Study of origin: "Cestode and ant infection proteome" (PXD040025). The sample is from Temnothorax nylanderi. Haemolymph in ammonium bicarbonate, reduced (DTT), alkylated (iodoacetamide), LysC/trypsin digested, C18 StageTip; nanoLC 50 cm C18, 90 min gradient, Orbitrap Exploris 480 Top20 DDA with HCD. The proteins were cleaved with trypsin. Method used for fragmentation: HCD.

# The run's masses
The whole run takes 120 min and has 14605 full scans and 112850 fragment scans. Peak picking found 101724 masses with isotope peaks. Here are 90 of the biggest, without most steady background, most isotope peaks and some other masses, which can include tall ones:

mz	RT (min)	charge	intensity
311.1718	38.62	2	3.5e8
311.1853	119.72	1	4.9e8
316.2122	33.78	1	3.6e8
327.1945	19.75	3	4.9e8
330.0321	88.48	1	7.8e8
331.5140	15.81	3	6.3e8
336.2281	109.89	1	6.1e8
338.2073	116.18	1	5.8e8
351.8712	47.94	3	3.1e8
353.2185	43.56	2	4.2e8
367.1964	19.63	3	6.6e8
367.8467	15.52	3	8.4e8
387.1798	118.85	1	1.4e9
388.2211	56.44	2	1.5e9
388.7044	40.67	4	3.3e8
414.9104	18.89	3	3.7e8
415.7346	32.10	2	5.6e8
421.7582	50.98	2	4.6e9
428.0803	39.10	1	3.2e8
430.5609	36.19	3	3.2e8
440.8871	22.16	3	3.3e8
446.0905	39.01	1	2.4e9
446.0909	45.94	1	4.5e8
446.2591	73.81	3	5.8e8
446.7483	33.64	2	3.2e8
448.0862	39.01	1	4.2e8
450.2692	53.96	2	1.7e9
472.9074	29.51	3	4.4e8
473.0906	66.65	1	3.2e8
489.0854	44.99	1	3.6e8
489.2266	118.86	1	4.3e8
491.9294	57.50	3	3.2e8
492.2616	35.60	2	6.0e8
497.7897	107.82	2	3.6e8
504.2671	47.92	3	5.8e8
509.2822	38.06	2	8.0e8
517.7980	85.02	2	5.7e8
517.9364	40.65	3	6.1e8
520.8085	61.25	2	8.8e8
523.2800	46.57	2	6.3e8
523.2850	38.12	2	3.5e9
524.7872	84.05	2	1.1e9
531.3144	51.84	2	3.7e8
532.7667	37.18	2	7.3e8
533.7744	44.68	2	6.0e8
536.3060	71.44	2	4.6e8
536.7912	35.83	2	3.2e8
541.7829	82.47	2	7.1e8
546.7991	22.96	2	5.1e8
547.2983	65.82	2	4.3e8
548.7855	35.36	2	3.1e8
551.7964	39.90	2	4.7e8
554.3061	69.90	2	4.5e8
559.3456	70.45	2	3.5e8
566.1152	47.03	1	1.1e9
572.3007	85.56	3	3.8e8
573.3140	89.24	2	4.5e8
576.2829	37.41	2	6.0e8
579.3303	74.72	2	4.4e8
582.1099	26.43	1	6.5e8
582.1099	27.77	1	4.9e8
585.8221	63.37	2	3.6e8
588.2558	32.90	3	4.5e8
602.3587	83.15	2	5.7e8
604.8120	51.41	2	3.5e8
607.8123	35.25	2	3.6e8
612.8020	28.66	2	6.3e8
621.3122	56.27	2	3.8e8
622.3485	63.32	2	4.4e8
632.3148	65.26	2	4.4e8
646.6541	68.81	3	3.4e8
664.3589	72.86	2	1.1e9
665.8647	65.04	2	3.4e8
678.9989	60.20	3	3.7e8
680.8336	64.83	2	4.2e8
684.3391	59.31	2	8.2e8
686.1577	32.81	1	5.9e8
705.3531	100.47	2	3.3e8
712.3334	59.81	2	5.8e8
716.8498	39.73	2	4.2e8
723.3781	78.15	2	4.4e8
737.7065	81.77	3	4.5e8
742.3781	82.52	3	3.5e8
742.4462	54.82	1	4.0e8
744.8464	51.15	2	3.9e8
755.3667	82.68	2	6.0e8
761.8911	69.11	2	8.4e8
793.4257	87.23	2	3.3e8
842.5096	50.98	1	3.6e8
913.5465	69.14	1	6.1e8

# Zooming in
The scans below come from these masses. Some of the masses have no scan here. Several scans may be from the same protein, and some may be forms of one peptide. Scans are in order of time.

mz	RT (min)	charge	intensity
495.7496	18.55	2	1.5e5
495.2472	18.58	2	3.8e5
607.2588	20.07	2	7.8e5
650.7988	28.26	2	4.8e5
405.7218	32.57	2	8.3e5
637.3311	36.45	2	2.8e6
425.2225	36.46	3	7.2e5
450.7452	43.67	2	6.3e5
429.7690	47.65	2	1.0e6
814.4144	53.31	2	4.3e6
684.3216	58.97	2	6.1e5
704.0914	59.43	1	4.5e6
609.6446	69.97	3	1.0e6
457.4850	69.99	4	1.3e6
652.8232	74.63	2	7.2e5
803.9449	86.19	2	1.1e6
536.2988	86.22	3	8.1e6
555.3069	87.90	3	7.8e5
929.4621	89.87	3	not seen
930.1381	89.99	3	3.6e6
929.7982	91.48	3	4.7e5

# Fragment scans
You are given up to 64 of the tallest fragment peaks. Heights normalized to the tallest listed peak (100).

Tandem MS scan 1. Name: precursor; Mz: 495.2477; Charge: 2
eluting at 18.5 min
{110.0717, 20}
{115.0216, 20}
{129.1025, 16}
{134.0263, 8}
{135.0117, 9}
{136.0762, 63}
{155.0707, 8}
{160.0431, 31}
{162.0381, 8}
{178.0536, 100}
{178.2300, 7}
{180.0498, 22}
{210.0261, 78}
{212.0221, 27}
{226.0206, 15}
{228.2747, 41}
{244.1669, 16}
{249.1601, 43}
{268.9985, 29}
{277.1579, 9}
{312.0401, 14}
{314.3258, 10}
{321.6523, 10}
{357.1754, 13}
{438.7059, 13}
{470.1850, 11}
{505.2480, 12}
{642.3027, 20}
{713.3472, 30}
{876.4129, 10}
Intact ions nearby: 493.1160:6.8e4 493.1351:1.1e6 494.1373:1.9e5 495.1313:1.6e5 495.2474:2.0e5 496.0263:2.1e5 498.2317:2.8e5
Proposed sequence: LYAHC(cam)TPK
P(correct): 0.99
Alternative assignments: none
Peak assignments: 244.1669 y2; 505.2480 y4; 642.3027 y5; 321.6523 y5++; 713.3472 y6; 357.1754 y6++; 876.4129 y7; 438.7059 y7++; 277.1579 b2; 129.1025 y1-H2O; 249.1601 a2; 470.1850 AHC(cam)T internal; 110.0717 Imm-H; 136.0762 Imm-Y

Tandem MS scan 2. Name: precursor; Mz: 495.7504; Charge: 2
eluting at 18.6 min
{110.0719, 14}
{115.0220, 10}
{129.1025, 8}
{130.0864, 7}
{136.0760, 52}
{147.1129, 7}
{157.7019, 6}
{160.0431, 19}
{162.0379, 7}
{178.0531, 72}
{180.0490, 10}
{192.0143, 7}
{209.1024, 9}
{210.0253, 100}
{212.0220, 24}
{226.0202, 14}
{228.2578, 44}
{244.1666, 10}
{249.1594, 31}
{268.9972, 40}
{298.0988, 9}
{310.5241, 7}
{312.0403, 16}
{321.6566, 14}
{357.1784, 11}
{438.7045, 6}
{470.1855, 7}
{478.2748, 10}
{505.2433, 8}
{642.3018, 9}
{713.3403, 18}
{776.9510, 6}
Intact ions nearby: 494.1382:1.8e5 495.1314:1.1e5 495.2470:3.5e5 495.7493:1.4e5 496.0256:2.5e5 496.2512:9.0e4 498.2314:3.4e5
Proposed sequence: LYAHC(cam)TPK with an M+1 precursor
P(correct): 0.99
Alternative assignments: none
Peak assignments: 147.1129 y1; 244.1666 y2; 505.2433 y4; 642.3018 y5; 321.6566 y5++; 713.3403 y6; 357.1784 y6++; 438.7045 y7++; 129.1025 y1-H2O; 130.0864 y1-NH3; 249.1594 a2; 470.1855 AHC(cam)T internal; 110.0719 Imm-H; 136.0760 Imm-Y

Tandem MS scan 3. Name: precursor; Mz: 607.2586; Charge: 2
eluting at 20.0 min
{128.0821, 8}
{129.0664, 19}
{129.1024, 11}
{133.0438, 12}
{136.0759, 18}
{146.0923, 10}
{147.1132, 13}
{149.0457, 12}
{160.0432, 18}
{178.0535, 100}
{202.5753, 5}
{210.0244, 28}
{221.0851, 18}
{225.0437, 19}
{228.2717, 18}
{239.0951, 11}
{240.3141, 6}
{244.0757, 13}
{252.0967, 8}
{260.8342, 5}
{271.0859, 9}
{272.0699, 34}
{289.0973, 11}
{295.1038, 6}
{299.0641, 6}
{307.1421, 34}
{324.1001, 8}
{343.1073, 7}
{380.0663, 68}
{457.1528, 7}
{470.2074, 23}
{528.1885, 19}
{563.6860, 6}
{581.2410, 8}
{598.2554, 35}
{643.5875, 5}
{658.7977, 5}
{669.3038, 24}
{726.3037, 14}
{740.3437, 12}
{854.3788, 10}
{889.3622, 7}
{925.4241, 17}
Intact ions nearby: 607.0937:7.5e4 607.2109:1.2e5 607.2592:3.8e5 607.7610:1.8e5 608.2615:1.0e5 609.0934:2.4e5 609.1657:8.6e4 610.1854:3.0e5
Proposed sequence: QC(cam)ANAAQYC(cam)K
P(correct): 0.99
Alternative assignments: none
Peak assignments: 147.1132 y1; 307.1421 y2; 470.2074 y3; 598.2554 y4; 669.3038 y5; 740.3437 y6; 854.3788 y7; 925.4241 y8; 289.0973 b2; 129.1024 y1-H2O; 581.2410 y4-NH3; 271.0859 b2-H2O; 272.0699 b2-NH3; 343.1073 b3-NH3; 457.1528 b4-NH3; 528.1885 b5-NH3; 726.3037 b7-H2O; 889.3622 b8-H2O; 324.1001 YC(cam) internal; 133.0438 Imm-C(cam); 136.0759 Imm-Y

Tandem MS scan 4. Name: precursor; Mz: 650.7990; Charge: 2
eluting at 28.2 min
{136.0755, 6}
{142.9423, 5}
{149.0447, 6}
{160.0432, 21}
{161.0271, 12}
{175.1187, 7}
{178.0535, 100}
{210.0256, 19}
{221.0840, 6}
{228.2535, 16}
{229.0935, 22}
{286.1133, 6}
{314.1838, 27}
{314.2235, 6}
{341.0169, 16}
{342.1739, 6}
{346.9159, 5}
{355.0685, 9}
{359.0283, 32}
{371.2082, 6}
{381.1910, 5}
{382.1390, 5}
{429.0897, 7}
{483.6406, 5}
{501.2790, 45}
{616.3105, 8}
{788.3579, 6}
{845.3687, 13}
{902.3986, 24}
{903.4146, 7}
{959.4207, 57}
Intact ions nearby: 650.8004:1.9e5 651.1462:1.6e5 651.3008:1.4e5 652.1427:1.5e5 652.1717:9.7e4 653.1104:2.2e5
Proposed sequence: GGGGLGGGGDDPTGAR
P(correct): 0.99
Alternative assignments: none
Peak assignments: 175.1187 y1; 501.2790 y5; 616.3105 y6; 788.3579 y8; 845.3687 y9; 902.3986 y10; 959.4207 y11; 229.0935 b4; 342.1739 b5; 381.1910 b6-H2O; 314.1838 a5

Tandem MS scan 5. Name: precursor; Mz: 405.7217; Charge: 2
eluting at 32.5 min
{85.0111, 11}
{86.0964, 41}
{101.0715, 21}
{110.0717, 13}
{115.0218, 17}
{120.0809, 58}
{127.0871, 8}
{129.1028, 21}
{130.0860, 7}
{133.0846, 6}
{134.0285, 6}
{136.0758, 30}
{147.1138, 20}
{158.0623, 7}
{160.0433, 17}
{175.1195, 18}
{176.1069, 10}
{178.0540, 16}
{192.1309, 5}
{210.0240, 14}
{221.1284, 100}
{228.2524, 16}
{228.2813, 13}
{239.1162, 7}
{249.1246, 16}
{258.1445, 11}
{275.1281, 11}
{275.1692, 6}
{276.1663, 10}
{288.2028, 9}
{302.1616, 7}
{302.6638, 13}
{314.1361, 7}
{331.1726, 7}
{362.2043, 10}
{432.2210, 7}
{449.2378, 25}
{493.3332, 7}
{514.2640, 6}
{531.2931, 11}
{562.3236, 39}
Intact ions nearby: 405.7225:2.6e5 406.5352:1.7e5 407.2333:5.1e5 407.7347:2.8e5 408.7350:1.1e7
Proposed sequence: TFLSSQK
P(correct): 0.98
Alternative assignments: none
Peak assignments: 147.1138 y1; 275.1692 y2; 562.3236 y5; 249.1246 b2; 362.2043 b3; 449.2378 b4; 129.1028 y1-H2O; 130.0860 y1-NH3; 258.1445 y2-NH3; 221.1284 a2; 86.0964 Imm-L/I; 101.0715 Imm-Q; 120.0809 Imm-F

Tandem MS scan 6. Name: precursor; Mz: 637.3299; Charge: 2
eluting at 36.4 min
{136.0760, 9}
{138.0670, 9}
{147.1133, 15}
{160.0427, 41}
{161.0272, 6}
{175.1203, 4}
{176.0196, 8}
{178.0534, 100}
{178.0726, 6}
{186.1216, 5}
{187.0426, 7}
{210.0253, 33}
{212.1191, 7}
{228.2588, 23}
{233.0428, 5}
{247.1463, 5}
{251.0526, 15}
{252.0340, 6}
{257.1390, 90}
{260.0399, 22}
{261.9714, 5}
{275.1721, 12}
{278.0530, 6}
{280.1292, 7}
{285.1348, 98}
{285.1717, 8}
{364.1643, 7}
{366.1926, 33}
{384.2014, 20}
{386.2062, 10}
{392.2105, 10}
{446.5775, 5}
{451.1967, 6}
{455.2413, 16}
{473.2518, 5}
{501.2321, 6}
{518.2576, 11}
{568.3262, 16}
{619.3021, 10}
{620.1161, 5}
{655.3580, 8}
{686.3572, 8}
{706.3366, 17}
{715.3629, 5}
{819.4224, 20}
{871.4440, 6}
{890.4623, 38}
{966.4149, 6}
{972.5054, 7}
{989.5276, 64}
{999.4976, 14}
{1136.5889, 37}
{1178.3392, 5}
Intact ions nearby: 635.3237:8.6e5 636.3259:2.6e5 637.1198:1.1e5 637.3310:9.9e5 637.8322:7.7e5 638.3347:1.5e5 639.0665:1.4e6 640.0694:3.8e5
Proposed sequence: HFVALSTNEQK
P(correct): 0.99
Alternative assignments: none
Peak assignments: 147.1133 y1; 275.1721 y2; 518.2576 y4; 619.3021 y5; 706.3366 y6; 819.4224 y7; 890.4623 y8; 989.5276 y9; 1136.5889 y10; 285.1348 b2; 384.2014 b3; 455.2413 b4; 568.3262 b5; 655.3580 b6; 999.4976 b9; 386.2062 y3-H2O; 501.2321 y4-NH3; 972.5054 y9-NH3; 366.1926 b3-H2O; 257.1390 a2; 247.1463 FV internal

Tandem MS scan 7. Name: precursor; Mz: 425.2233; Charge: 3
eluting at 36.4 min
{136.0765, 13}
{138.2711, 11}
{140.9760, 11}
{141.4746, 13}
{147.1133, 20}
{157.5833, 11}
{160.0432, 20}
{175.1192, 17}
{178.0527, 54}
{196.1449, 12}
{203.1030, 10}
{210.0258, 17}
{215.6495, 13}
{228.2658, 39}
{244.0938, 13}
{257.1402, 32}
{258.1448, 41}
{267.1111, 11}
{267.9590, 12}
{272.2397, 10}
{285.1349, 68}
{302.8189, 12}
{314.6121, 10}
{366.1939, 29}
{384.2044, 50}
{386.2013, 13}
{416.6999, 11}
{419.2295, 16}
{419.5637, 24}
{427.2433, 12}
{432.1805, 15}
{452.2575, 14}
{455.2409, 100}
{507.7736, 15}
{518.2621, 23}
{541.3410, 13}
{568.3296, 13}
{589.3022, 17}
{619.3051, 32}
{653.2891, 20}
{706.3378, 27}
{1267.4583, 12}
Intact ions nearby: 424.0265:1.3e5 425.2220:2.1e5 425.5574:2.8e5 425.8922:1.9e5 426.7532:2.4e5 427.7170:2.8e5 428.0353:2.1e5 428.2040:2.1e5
The same neutral mass as scan 6, in a different charge state and at about the same time. The peaks in common include scan 6's b2, b3, b4, b5, y1, y4, y5 and y6.
Proposed sequence: HFVALSTNEQK
P(correct): 0.99
Alternative assignments: none
Peak assignments: 147.1133 y1; 518.2621 y4; 619.3051 y5; 706.3378 y6; 285.1349 b2; 384.2044 b3; 455.2409 b4; 568.3296 b5; 258.1448 y2-NH3; 386.2013 y3-H2O; 366.1939 b3-H2O; 257.1402 a2; 427.2433 a4; 244.0938 NE internal

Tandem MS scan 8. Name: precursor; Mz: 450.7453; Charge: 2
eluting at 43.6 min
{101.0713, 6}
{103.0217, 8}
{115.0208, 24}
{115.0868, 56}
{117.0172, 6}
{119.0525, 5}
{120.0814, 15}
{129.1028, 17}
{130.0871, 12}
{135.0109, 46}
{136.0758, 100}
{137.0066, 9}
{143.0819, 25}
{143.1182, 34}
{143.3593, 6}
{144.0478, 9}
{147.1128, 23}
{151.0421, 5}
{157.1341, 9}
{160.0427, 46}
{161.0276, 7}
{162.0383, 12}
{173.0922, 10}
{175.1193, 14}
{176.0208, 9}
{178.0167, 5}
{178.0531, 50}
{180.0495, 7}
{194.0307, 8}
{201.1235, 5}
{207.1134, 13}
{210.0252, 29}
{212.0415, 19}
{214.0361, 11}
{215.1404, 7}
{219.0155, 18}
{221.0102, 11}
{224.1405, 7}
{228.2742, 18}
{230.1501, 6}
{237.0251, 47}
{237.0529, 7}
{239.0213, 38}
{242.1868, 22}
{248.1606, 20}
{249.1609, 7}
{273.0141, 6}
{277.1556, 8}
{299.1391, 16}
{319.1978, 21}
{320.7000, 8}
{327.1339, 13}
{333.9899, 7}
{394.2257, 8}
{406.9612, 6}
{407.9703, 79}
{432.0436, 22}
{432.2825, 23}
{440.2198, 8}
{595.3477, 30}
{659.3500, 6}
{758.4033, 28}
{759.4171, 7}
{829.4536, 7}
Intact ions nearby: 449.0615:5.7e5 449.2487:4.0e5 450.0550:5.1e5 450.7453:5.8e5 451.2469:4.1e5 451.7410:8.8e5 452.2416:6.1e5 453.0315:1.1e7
Proposed sequence: AAYYLATK
P(correct): 0.99
Alternative assignments: none
Peak assignments: 147.1128 y1; 248.1606 y2; 319.1978 y3; 432.2825 y4; 595.3477 y5; 758.4033 y6; 829.4536 y7; 143.0819 b2; 129.1028 y1-H2O; 130.0871 y1-NH3; 230.1501 y2-H2O; 115.0868 a2; 440.2198 YYL internal; 136.0758 Imm-Y

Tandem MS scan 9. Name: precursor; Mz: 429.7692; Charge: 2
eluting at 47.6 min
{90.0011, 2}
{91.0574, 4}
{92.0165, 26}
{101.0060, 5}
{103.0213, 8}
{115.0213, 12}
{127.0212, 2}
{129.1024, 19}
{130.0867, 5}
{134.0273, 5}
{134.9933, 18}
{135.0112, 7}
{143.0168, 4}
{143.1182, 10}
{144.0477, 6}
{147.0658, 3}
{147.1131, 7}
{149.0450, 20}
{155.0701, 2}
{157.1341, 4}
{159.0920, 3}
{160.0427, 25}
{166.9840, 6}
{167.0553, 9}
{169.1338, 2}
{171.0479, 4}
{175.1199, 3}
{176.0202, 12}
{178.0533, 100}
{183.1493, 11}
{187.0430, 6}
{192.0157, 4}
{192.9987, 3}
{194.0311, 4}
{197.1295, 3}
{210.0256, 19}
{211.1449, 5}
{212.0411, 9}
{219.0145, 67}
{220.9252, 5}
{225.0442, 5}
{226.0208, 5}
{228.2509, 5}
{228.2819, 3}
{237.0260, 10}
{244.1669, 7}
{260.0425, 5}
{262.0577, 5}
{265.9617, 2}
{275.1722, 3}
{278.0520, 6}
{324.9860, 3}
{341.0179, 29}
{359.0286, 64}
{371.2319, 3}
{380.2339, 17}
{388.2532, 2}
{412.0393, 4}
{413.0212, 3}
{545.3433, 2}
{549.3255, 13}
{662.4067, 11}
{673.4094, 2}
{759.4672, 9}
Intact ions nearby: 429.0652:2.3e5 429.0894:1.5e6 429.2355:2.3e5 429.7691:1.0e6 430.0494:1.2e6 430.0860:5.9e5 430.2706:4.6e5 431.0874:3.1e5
Proposed sequence: VPLTSTLK
P(correct): 0.90
Alternative assignments: none
Peak assignments: 147.1131 y1; 549.3255 y5; 662.4067 y6; 759.4672 y7; 380.2339 y7++; 197.1295 b2; 129.1024 y1-H2O; 130.0867 y1-NH3; 371.2319 y7-H2O++; 169.1338 a2

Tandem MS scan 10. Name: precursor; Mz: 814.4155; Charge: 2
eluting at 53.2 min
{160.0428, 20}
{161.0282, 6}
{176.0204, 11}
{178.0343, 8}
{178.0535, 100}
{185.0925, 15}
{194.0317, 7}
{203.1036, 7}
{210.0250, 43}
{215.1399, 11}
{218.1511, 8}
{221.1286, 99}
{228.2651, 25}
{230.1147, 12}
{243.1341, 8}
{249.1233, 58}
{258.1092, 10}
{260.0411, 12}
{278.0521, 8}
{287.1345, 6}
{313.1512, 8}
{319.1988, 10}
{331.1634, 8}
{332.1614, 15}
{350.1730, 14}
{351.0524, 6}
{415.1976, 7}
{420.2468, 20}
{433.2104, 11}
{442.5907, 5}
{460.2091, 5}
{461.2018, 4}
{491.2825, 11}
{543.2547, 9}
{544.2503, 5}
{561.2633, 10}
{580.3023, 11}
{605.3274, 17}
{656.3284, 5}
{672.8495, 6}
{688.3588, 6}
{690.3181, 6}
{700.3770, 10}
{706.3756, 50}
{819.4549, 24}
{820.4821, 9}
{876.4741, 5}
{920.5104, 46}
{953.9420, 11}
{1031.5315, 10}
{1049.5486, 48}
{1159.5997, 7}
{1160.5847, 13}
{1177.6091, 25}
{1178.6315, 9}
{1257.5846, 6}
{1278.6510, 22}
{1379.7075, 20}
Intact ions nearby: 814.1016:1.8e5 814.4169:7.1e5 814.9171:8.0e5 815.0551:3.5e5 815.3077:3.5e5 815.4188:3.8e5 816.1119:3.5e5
Proposed sequence: TFTTQETITNATTAK
P(correct): 0.99
Alternative assignments: none
Peak assignments: 218.1511 y2; 319.1988 y3; 420.2468 y4; 491.2825 y5; 605.3274 y6; 706.3756 y7; 819.4549 y8; 920.5104 y9; 1049.5486 y10; 1177.6091 y11; 1278.6510 y12; 1379.7075 y13; 249.1233 b2; 350.1730 b3; 688.3588 y7-H2O; 1031.5315 y10-H2O; 1159.5997 y11-H2O; 1160.5847 y11-NH3; 580.3023 y11-H2O++; 332.1614 b3-H2O; 433.2104 b4-H2O; 561.2633 b5-H2O; 690.3181 b6-H2O; 221.1286 a2; 185.0925 TT-H2O internal; 203.1036 TT internal; 215.1399 TI internal; 230.1147 TQ internal; 258.1092 QE internal; 287.1345 TNA internal; 313.1512 TTQ-H2O internal; 331.1634 TTQ internal; 460.2091 TTQE internal

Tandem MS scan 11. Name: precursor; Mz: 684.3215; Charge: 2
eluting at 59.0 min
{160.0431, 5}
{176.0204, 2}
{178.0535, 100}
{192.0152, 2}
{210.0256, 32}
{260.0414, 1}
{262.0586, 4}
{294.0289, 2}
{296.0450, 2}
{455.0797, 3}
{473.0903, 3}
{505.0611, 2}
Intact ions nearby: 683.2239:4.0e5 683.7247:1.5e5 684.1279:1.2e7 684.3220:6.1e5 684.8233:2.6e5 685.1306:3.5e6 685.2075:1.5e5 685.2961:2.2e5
Proposed sequence: IGVFGEDEDTTGK
P(correct): 0.60
Alternative assignments: none
Peak assignments: none

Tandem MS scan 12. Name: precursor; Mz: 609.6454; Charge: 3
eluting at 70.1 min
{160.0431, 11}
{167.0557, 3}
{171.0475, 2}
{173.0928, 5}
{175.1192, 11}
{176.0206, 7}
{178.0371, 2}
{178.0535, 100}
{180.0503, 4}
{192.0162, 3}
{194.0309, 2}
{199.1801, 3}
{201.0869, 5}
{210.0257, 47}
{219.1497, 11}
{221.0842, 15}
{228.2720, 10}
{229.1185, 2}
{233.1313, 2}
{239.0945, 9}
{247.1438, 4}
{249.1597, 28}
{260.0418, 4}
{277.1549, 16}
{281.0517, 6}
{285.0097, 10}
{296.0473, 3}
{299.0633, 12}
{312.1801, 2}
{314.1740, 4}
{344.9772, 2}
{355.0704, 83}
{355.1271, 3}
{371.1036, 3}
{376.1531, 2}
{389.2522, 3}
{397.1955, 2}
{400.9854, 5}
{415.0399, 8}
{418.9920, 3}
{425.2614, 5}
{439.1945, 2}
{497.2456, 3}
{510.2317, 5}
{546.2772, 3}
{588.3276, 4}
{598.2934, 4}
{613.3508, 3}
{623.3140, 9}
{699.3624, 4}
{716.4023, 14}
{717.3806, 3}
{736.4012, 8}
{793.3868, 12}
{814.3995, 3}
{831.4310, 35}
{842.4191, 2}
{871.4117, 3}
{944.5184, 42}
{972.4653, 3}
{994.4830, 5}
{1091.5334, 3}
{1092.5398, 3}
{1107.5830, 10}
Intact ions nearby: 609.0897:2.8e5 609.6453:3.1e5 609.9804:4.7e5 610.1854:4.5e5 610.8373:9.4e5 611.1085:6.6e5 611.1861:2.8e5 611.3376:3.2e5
Proposed sequence: AETHALLPYDQYLHR
P(correct): 0.90
Alternative assignments: none
Peak assignments: 175.1192 y1; 312.1801 y2; 425.2614 y3; 588.3276 y4; 994.4830 y7; 1091.5334 y8; 546.2772 y8++; 201.0869 b2; 439.1945 b4; 510.2317 b5; 623.3140 b6; 736.4012 b7; 699.3624 y5-NH3; 814.3995 y6-NH3; 173.0928 a2; 1092.5398 y8 isotope

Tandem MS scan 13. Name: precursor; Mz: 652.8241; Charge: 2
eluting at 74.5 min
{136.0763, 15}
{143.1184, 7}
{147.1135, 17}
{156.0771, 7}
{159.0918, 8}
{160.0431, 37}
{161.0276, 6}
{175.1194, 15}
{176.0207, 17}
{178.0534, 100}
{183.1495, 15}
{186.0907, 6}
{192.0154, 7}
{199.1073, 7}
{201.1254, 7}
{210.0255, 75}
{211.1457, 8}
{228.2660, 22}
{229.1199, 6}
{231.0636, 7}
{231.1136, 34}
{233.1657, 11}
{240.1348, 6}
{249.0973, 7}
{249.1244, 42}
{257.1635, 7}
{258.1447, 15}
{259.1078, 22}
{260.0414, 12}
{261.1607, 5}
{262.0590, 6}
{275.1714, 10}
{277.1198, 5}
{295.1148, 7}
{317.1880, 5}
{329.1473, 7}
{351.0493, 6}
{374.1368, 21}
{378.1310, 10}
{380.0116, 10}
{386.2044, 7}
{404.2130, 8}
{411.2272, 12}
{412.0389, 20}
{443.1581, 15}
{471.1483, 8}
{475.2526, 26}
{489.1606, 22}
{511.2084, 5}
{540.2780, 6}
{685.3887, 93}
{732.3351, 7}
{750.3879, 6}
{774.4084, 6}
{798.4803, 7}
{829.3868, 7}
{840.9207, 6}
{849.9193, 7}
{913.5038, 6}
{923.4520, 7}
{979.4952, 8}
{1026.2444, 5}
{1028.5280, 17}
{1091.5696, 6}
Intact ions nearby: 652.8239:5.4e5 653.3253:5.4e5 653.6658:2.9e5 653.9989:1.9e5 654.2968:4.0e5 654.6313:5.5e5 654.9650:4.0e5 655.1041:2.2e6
Proposed sequence: EFDDLPIAEQK
P(correct): 0.99
Alternative assignments: none
Peak assignments: 147.1135 y1; 275.1714 y2; 404.2130 y3; 475.2526 y4; 685.3887 y6; 798.4803 y7; 913.5038 y8; 1028.5280 y9; 277.1198 b2; 257.1635 y2-H2O; 258.1447 y2-NH3; 386.2044 y3-H2O; 259.1078 b2-H2O; 374.1368 b3-H2O; 489.1606 b4-H2O; 249.1244 a2; 329.1473 AEQ internal; 378.1310 FDD internal; 411.2272 PIAE internal

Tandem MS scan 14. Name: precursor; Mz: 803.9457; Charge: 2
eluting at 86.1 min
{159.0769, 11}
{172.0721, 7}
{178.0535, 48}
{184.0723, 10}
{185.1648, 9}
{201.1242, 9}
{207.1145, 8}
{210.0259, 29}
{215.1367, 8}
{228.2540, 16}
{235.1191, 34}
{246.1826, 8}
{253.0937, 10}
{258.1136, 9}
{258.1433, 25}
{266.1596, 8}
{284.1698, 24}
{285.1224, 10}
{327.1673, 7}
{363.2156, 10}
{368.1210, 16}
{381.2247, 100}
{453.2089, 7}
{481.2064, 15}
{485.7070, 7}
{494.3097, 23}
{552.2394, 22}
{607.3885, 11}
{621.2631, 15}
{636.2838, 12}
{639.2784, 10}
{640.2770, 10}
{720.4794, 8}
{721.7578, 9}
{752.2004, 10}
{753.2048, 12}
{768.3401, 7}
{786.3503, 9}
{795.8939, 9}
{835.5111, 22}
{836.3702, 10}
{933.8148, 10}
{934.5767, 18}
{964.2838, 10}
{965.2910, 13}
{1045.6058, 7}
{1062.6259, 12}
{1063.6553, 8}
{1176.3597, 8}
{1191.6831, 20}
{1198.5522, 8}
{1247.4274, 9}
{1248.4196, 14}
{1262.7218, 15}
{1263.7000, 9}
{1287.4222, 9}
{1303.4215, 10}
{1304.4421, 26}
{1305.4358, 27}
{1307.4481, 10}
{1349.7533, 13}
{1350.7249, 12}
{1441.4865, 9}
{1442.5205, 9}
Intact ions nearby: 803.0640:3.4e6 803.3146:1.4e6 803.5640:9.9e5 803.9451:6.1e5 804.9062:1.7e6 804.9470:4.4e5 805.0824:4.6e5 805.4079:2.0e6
Proposed sequence: SGLSAEQVDLLLPHK
P(correct): 0.99
Alternative assignments: none
Peak assignments: 284.1698 y2; 381.2247 y3; 494.3097 y4; 607.3885 y5; 720.4794 y6; 835.5111 y7; 934.5767 y8; 1062.6259 y9; 1191.6831 y10; 1262.7218 y11; 1349.7533 y12; 258.1433 b3; 266.1596 y2-H2O; 363.2156 y3-H2O; 1045.6058 y9-NH3; 327.1673 b4-H2O

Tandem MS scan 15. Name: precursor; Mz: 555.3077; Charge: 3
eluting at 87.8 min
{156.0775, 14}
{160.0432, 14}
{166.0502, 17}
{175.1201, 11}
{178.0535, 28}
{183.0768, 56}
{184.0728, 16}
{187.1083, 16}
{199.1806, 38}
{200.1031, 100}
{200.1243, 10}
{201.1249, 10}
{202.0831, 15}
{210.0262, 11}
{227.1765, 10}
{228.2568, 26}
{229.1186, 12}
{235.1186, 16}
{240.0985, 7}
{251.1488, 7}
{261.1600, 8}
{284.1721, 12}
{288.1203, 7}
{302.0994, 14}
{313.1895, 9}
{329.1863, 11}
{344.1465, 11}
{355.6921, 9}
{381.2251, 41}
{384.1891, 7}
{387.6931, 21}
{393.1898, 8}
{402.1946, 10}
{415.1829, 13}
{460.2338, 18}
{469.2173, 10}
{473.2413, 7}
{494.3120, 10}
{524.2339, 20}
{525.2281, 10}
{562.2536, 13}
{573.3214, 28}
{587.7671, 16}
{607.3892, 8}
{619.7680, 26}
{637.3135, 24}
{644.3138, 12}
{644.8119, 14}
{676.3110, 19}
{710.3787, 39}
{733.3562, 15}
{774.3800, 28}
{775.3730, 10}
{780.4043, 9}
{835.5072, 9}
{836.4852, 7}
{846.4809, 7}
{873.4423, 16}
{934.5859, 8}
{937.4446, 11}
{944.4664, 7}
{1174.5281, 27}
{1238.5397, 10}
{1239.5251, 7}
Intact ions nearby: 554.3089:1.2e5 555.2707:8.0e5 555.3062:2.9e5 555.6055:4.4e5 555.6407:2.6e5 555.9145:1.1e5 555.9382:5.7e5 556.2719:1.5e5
Proposed sequence: (cam)-SGLSAEQVDLLLPHK
P(correct): 0.40
Alternative assignments: none
Peak assignments: 284.1721 y2; 381.2251 y3; 494.3120 y4; 607.3892 y5; 835.5072 y7; 934.5859 y8; 202.0831 b2; 402.1946 b4; 473.2413 b5; 184.0728 b2-H2O; 384.1891 b4-H2O

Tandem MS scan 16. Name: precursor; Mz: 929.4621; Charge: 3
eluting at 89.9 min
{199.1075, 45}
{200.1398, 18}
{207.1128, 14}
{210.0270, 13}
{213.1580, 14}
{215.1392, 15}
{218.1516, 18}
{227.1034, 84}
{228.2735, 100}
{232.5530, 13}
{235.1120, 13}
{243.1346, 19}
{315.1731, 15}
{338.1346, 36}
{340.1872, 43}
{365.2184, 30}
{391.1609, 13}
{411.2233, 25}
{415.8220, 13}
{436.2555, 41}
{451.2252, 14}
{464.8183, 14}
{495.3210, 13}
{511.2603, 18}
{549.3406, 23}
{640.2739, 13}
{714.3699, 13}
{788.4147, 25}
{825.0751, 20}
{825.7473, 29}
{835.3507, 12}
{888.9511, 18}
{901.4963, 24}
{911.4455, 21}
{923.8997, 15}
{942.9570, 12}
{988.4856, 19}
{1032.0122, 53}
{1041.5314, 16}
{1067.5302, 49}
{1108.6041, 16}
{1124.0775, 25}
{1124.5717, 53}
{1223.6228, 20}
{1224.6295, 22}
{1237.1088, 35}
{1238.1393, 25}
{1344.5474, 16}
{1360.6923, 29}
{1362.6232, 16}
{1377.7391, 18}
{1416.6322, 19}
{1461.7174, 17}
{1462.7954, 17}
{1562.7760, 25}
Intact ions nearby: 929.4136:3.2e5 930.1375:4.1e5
Proposed sequence: AIEPELASAENVTTHDSSTNGLIAFAK
P(correct): 0.90
Alternative assignments: none
Peak assignments: 218.1516 y2; 365.2184 y3; 436.2555 y4; 549.3406 y5; 1108.6041 y11; 1223.6228 y12; 1360.6923 y13; 1461.7174 y14; 1562.7760 y15; 988.4856 y19++; 1032.0122 y20++; 1067.5302 y21++; 1124.0775 y22++; 1237.1088 y24++; 825.0751 y24+++; 411.2233 b4; 1224.6295 b12; 200.1398 y2-H2O; 340.1872 IEP internal; 1124.5717 y22++ isotope

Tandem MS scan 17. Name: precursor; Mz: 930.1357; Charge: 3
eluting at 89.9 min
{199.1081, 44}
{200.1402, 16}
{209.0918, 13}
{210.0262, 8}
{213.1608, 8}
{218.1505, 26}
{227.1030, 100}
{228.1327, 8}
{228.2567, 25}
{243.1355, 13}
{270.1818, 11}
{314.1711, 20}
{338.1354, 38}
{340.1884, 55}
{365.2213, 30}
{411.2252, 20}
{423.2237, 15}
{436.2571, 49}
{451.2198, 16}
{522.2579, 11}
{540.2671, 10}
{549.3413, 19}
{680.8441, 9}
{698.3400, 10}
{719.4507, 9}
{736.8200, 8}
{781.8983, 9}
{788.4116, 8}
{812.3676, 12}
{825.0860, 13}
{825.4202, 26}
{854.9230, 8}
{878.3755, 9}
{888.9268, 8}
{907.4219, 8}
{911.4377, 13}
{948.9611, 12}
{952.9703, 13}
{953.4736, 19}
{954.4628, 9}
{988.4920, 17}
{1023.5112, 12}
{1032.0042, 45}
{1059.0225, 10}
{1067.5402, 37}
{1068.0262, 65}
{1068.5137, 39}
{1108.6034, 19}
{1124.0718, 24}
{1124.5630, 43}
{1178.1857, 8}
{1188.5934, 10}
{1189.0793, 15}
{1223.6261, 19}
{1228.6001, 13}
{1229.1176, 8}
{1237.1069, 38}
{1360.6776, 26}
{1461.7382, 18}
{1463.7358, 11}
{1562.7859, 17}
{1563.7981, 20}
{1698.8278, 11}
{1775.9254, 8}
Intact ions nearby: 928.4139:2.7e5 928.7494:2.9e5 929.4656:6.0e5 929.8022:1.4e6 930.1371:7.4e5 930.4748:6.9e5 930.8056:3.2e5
Proposed sequence: AIEPELASAENVTTHDSSTNGLIAFAK with an M+2 precursor
P(correct): 0.99
Alternative assignments: none
Peak assignments: 218.1505 y2; 365.2213 y3; 436.2571 y4; 549.3413 y5; 719.4507 y7; 1108.6034 y11; 1223.6261 y12; 1360.6776 y13; 680.8441 y13++; 1461.7382 y14; 1562.7859 y15; 781.8983 y15++; 952.9703 y18++; 988.4920 y19++; 1032.0042 y20++; 1067.5402 y21++; 1124.0718 y22++; 1188.5934 y23++; 1237.1069 y24++; 825.0860 y24+++; 314.1711 b3; 411.2252 b4; 540.2671 b5; 200.1402 y2-H2O; 1059.0225 y21-NH3++; 1228.6001 y24-NH3++; 522.2579 b5-H2O; 199.1081 EP-CO internal; 209.0918 EP-H2O internal; 227.1030 EP internal; 243.1355 IE internal; 340.1884 IEP internal; 825.4202 y24+++ isotope; 953.4736 y18++ isotope; 1563.7981 y15 isotope

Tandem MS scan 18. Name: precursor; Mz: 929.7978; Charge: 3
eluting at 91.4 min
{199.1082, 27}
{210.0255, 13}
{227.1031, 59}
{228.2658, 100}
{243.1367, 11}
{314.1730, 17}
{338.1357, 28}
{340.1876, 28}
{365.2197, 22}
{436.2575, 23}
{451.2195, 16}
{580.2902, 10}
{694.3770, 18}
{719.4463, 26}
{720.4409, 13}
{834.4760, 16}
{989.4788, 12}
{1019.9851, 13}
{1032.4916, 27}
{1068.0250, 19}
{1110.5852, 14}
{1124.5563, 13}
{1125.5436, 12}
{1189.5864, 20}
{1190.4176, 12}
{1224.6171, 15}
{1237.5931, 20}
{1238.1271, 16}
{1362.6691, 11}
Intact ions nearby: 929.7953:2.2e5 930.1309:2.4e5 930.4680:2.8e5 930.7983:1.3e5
Relative to scan 16, the neutral mass is about 1.01 Da heavier. Shared peaks include scan 16's b12, y3 and y4. Moved by the same mass, divided by the ion's charge: that scan's y21++ to 1068.0250, y22++ to 1124.5563, y24++ to 1237.5931.
Proposed sequence: AIEPELASAENVTTHDSSTN(deam)GLIAFAK
P(correct): 0.90
Alternative assignments: none
Peak assignments: 365.2197 y3; 436.2575 y4; 719.4463 y7; 834.4760 y8; 1032.4916 y20++; 1068.0250 y21++; 1124.5563 y22++; 1237.5931 y24++; 314.1730 b3; 1125.5436 b11; 1224.6171 b12; 340.1876 IEP internal

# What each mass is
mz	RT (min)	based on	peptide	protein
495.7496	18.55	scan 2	LYAHC(cam)TPK with an M+1 precursor	Heparanase-like (A0A6J1QKE6)
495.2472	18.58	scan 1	LYAHC(cam)TPK	Heparanase-like (A0A6J1QKE6)
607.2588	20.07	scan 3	QC(cam)ANAAQYC(cam)K	L-galactose dehydrogenase-like (A0A6J1R2I7)
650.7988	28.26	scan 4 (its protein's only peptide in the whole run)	GGGGLGGGGDDPTGAR	AP-2 complex subunit mu (A0A6J1PYH9) (rests on one peptide)
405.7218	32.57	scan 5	TFLSSQK	Heparanase-like (A0A6J1QKE6)
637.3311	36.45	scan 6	HFVALSTNEQK	Glucose-6-phosphate isomerase (A0A6J1PKE6)
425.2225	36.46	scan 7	HFVALSTNEQK	Glucose-6-phosphate isomerase (A0A6J1PKE6)
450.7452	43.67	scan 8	AAYYLATK	L-galactose dehydrogenase-like (A0A6J1R2I7)
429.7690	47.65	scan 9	VPLTSTLK	Calcium-transporting ATPase (A0A6J1RM09)
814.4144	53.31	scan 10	TFTTQETITNATTAK	Glucose-6-phosphate isomerase (A0A6J1PKE6)
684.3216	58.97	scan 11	IGVFGEDEDTTGK (uncertain)	Calcium-transporting ATPase (A0A6J1RM09), if the peptide is right
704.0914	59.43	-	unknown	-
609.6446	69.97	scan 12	AETHALLPYDQYLHR	Glucose-6-phosphate isomerase (A0A6J1PKE6)
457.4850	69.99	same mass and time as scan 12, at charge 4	AETHALLPYDQYLHR	Glucose-6-phosphate isomerase (A0A6J1PKE6)
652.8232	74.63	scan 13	EFDDLPIAEQK	Calcium-transporting ATPase (A0A6J1RM09)
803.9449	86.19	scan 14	SGLSAEQVDLLLPHK	Glucose-6-phosphate isomerase (A0A6J1PKE6)
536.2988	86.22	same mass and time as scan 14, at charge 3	SGLSAEQVDLLLPHK	Glucose-6-phosphate isomerase (A0A6J1PKE6)
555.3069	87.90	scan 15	(cam)-SGLSAEQVDLLLPHK (only a guess)	Glucose-6-phosphate isomerase (A0A6J1PKE6), if the peptide is right
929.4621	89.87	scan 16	AIEPELASAENVTTHDSSTNGLIAFAK	Glucose-6-phosphate isomerase (A0A6J1PKE6)
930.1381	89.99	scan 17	AIEPELASAENVTTHDSSTNGLIAFAK with an M+2 precursor	Glucose-6-phosphate isomerase (A0A6J1PKE6)
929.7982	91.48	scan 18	AIEPELASAENVTTHDSSTN(deam)GLIAFAK	Glucose-6-phosphate isomerase (A0A6J1PKE6)

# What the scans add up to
- Scans 1, 2 and 5: 2 peptides of Heparanase-like (LOC112461380, A0A6J1QKE6, Temnothorax curvispinosus). These scans cover residues 269-275 and 419-426 of its 533 residues.
- Scans 3 and 8: 2 peptides of L-galactose dehydrogenase-like (LOC112465733, A0A6J1R2I7, Temnothorax curvispinosus). These scans cover residues 93-100 and 252-261 of its 345 residues.
- Scans 6, 7, 10, 12, 14, 16, 17 and 18: 5 peptides of Glucose-6-phosphate isomerase (LOC112453338, A0A6J1PKE6, Temnothorax curvispinosus). These scans cover residues 215-229, 245-255, 336-350, 453-467 and 525-551 of its 555 residues. Scan 15 may belong here too.
- Scans 9 and 13: 2 peptides of Calcium-transporting ATPase (LOC112468691, A0A6J1RM09, Temnothorax curvispinosus). These scans cover residues 535-542 and 657-667 of its 1020 residues. Scan 11 may belong here too.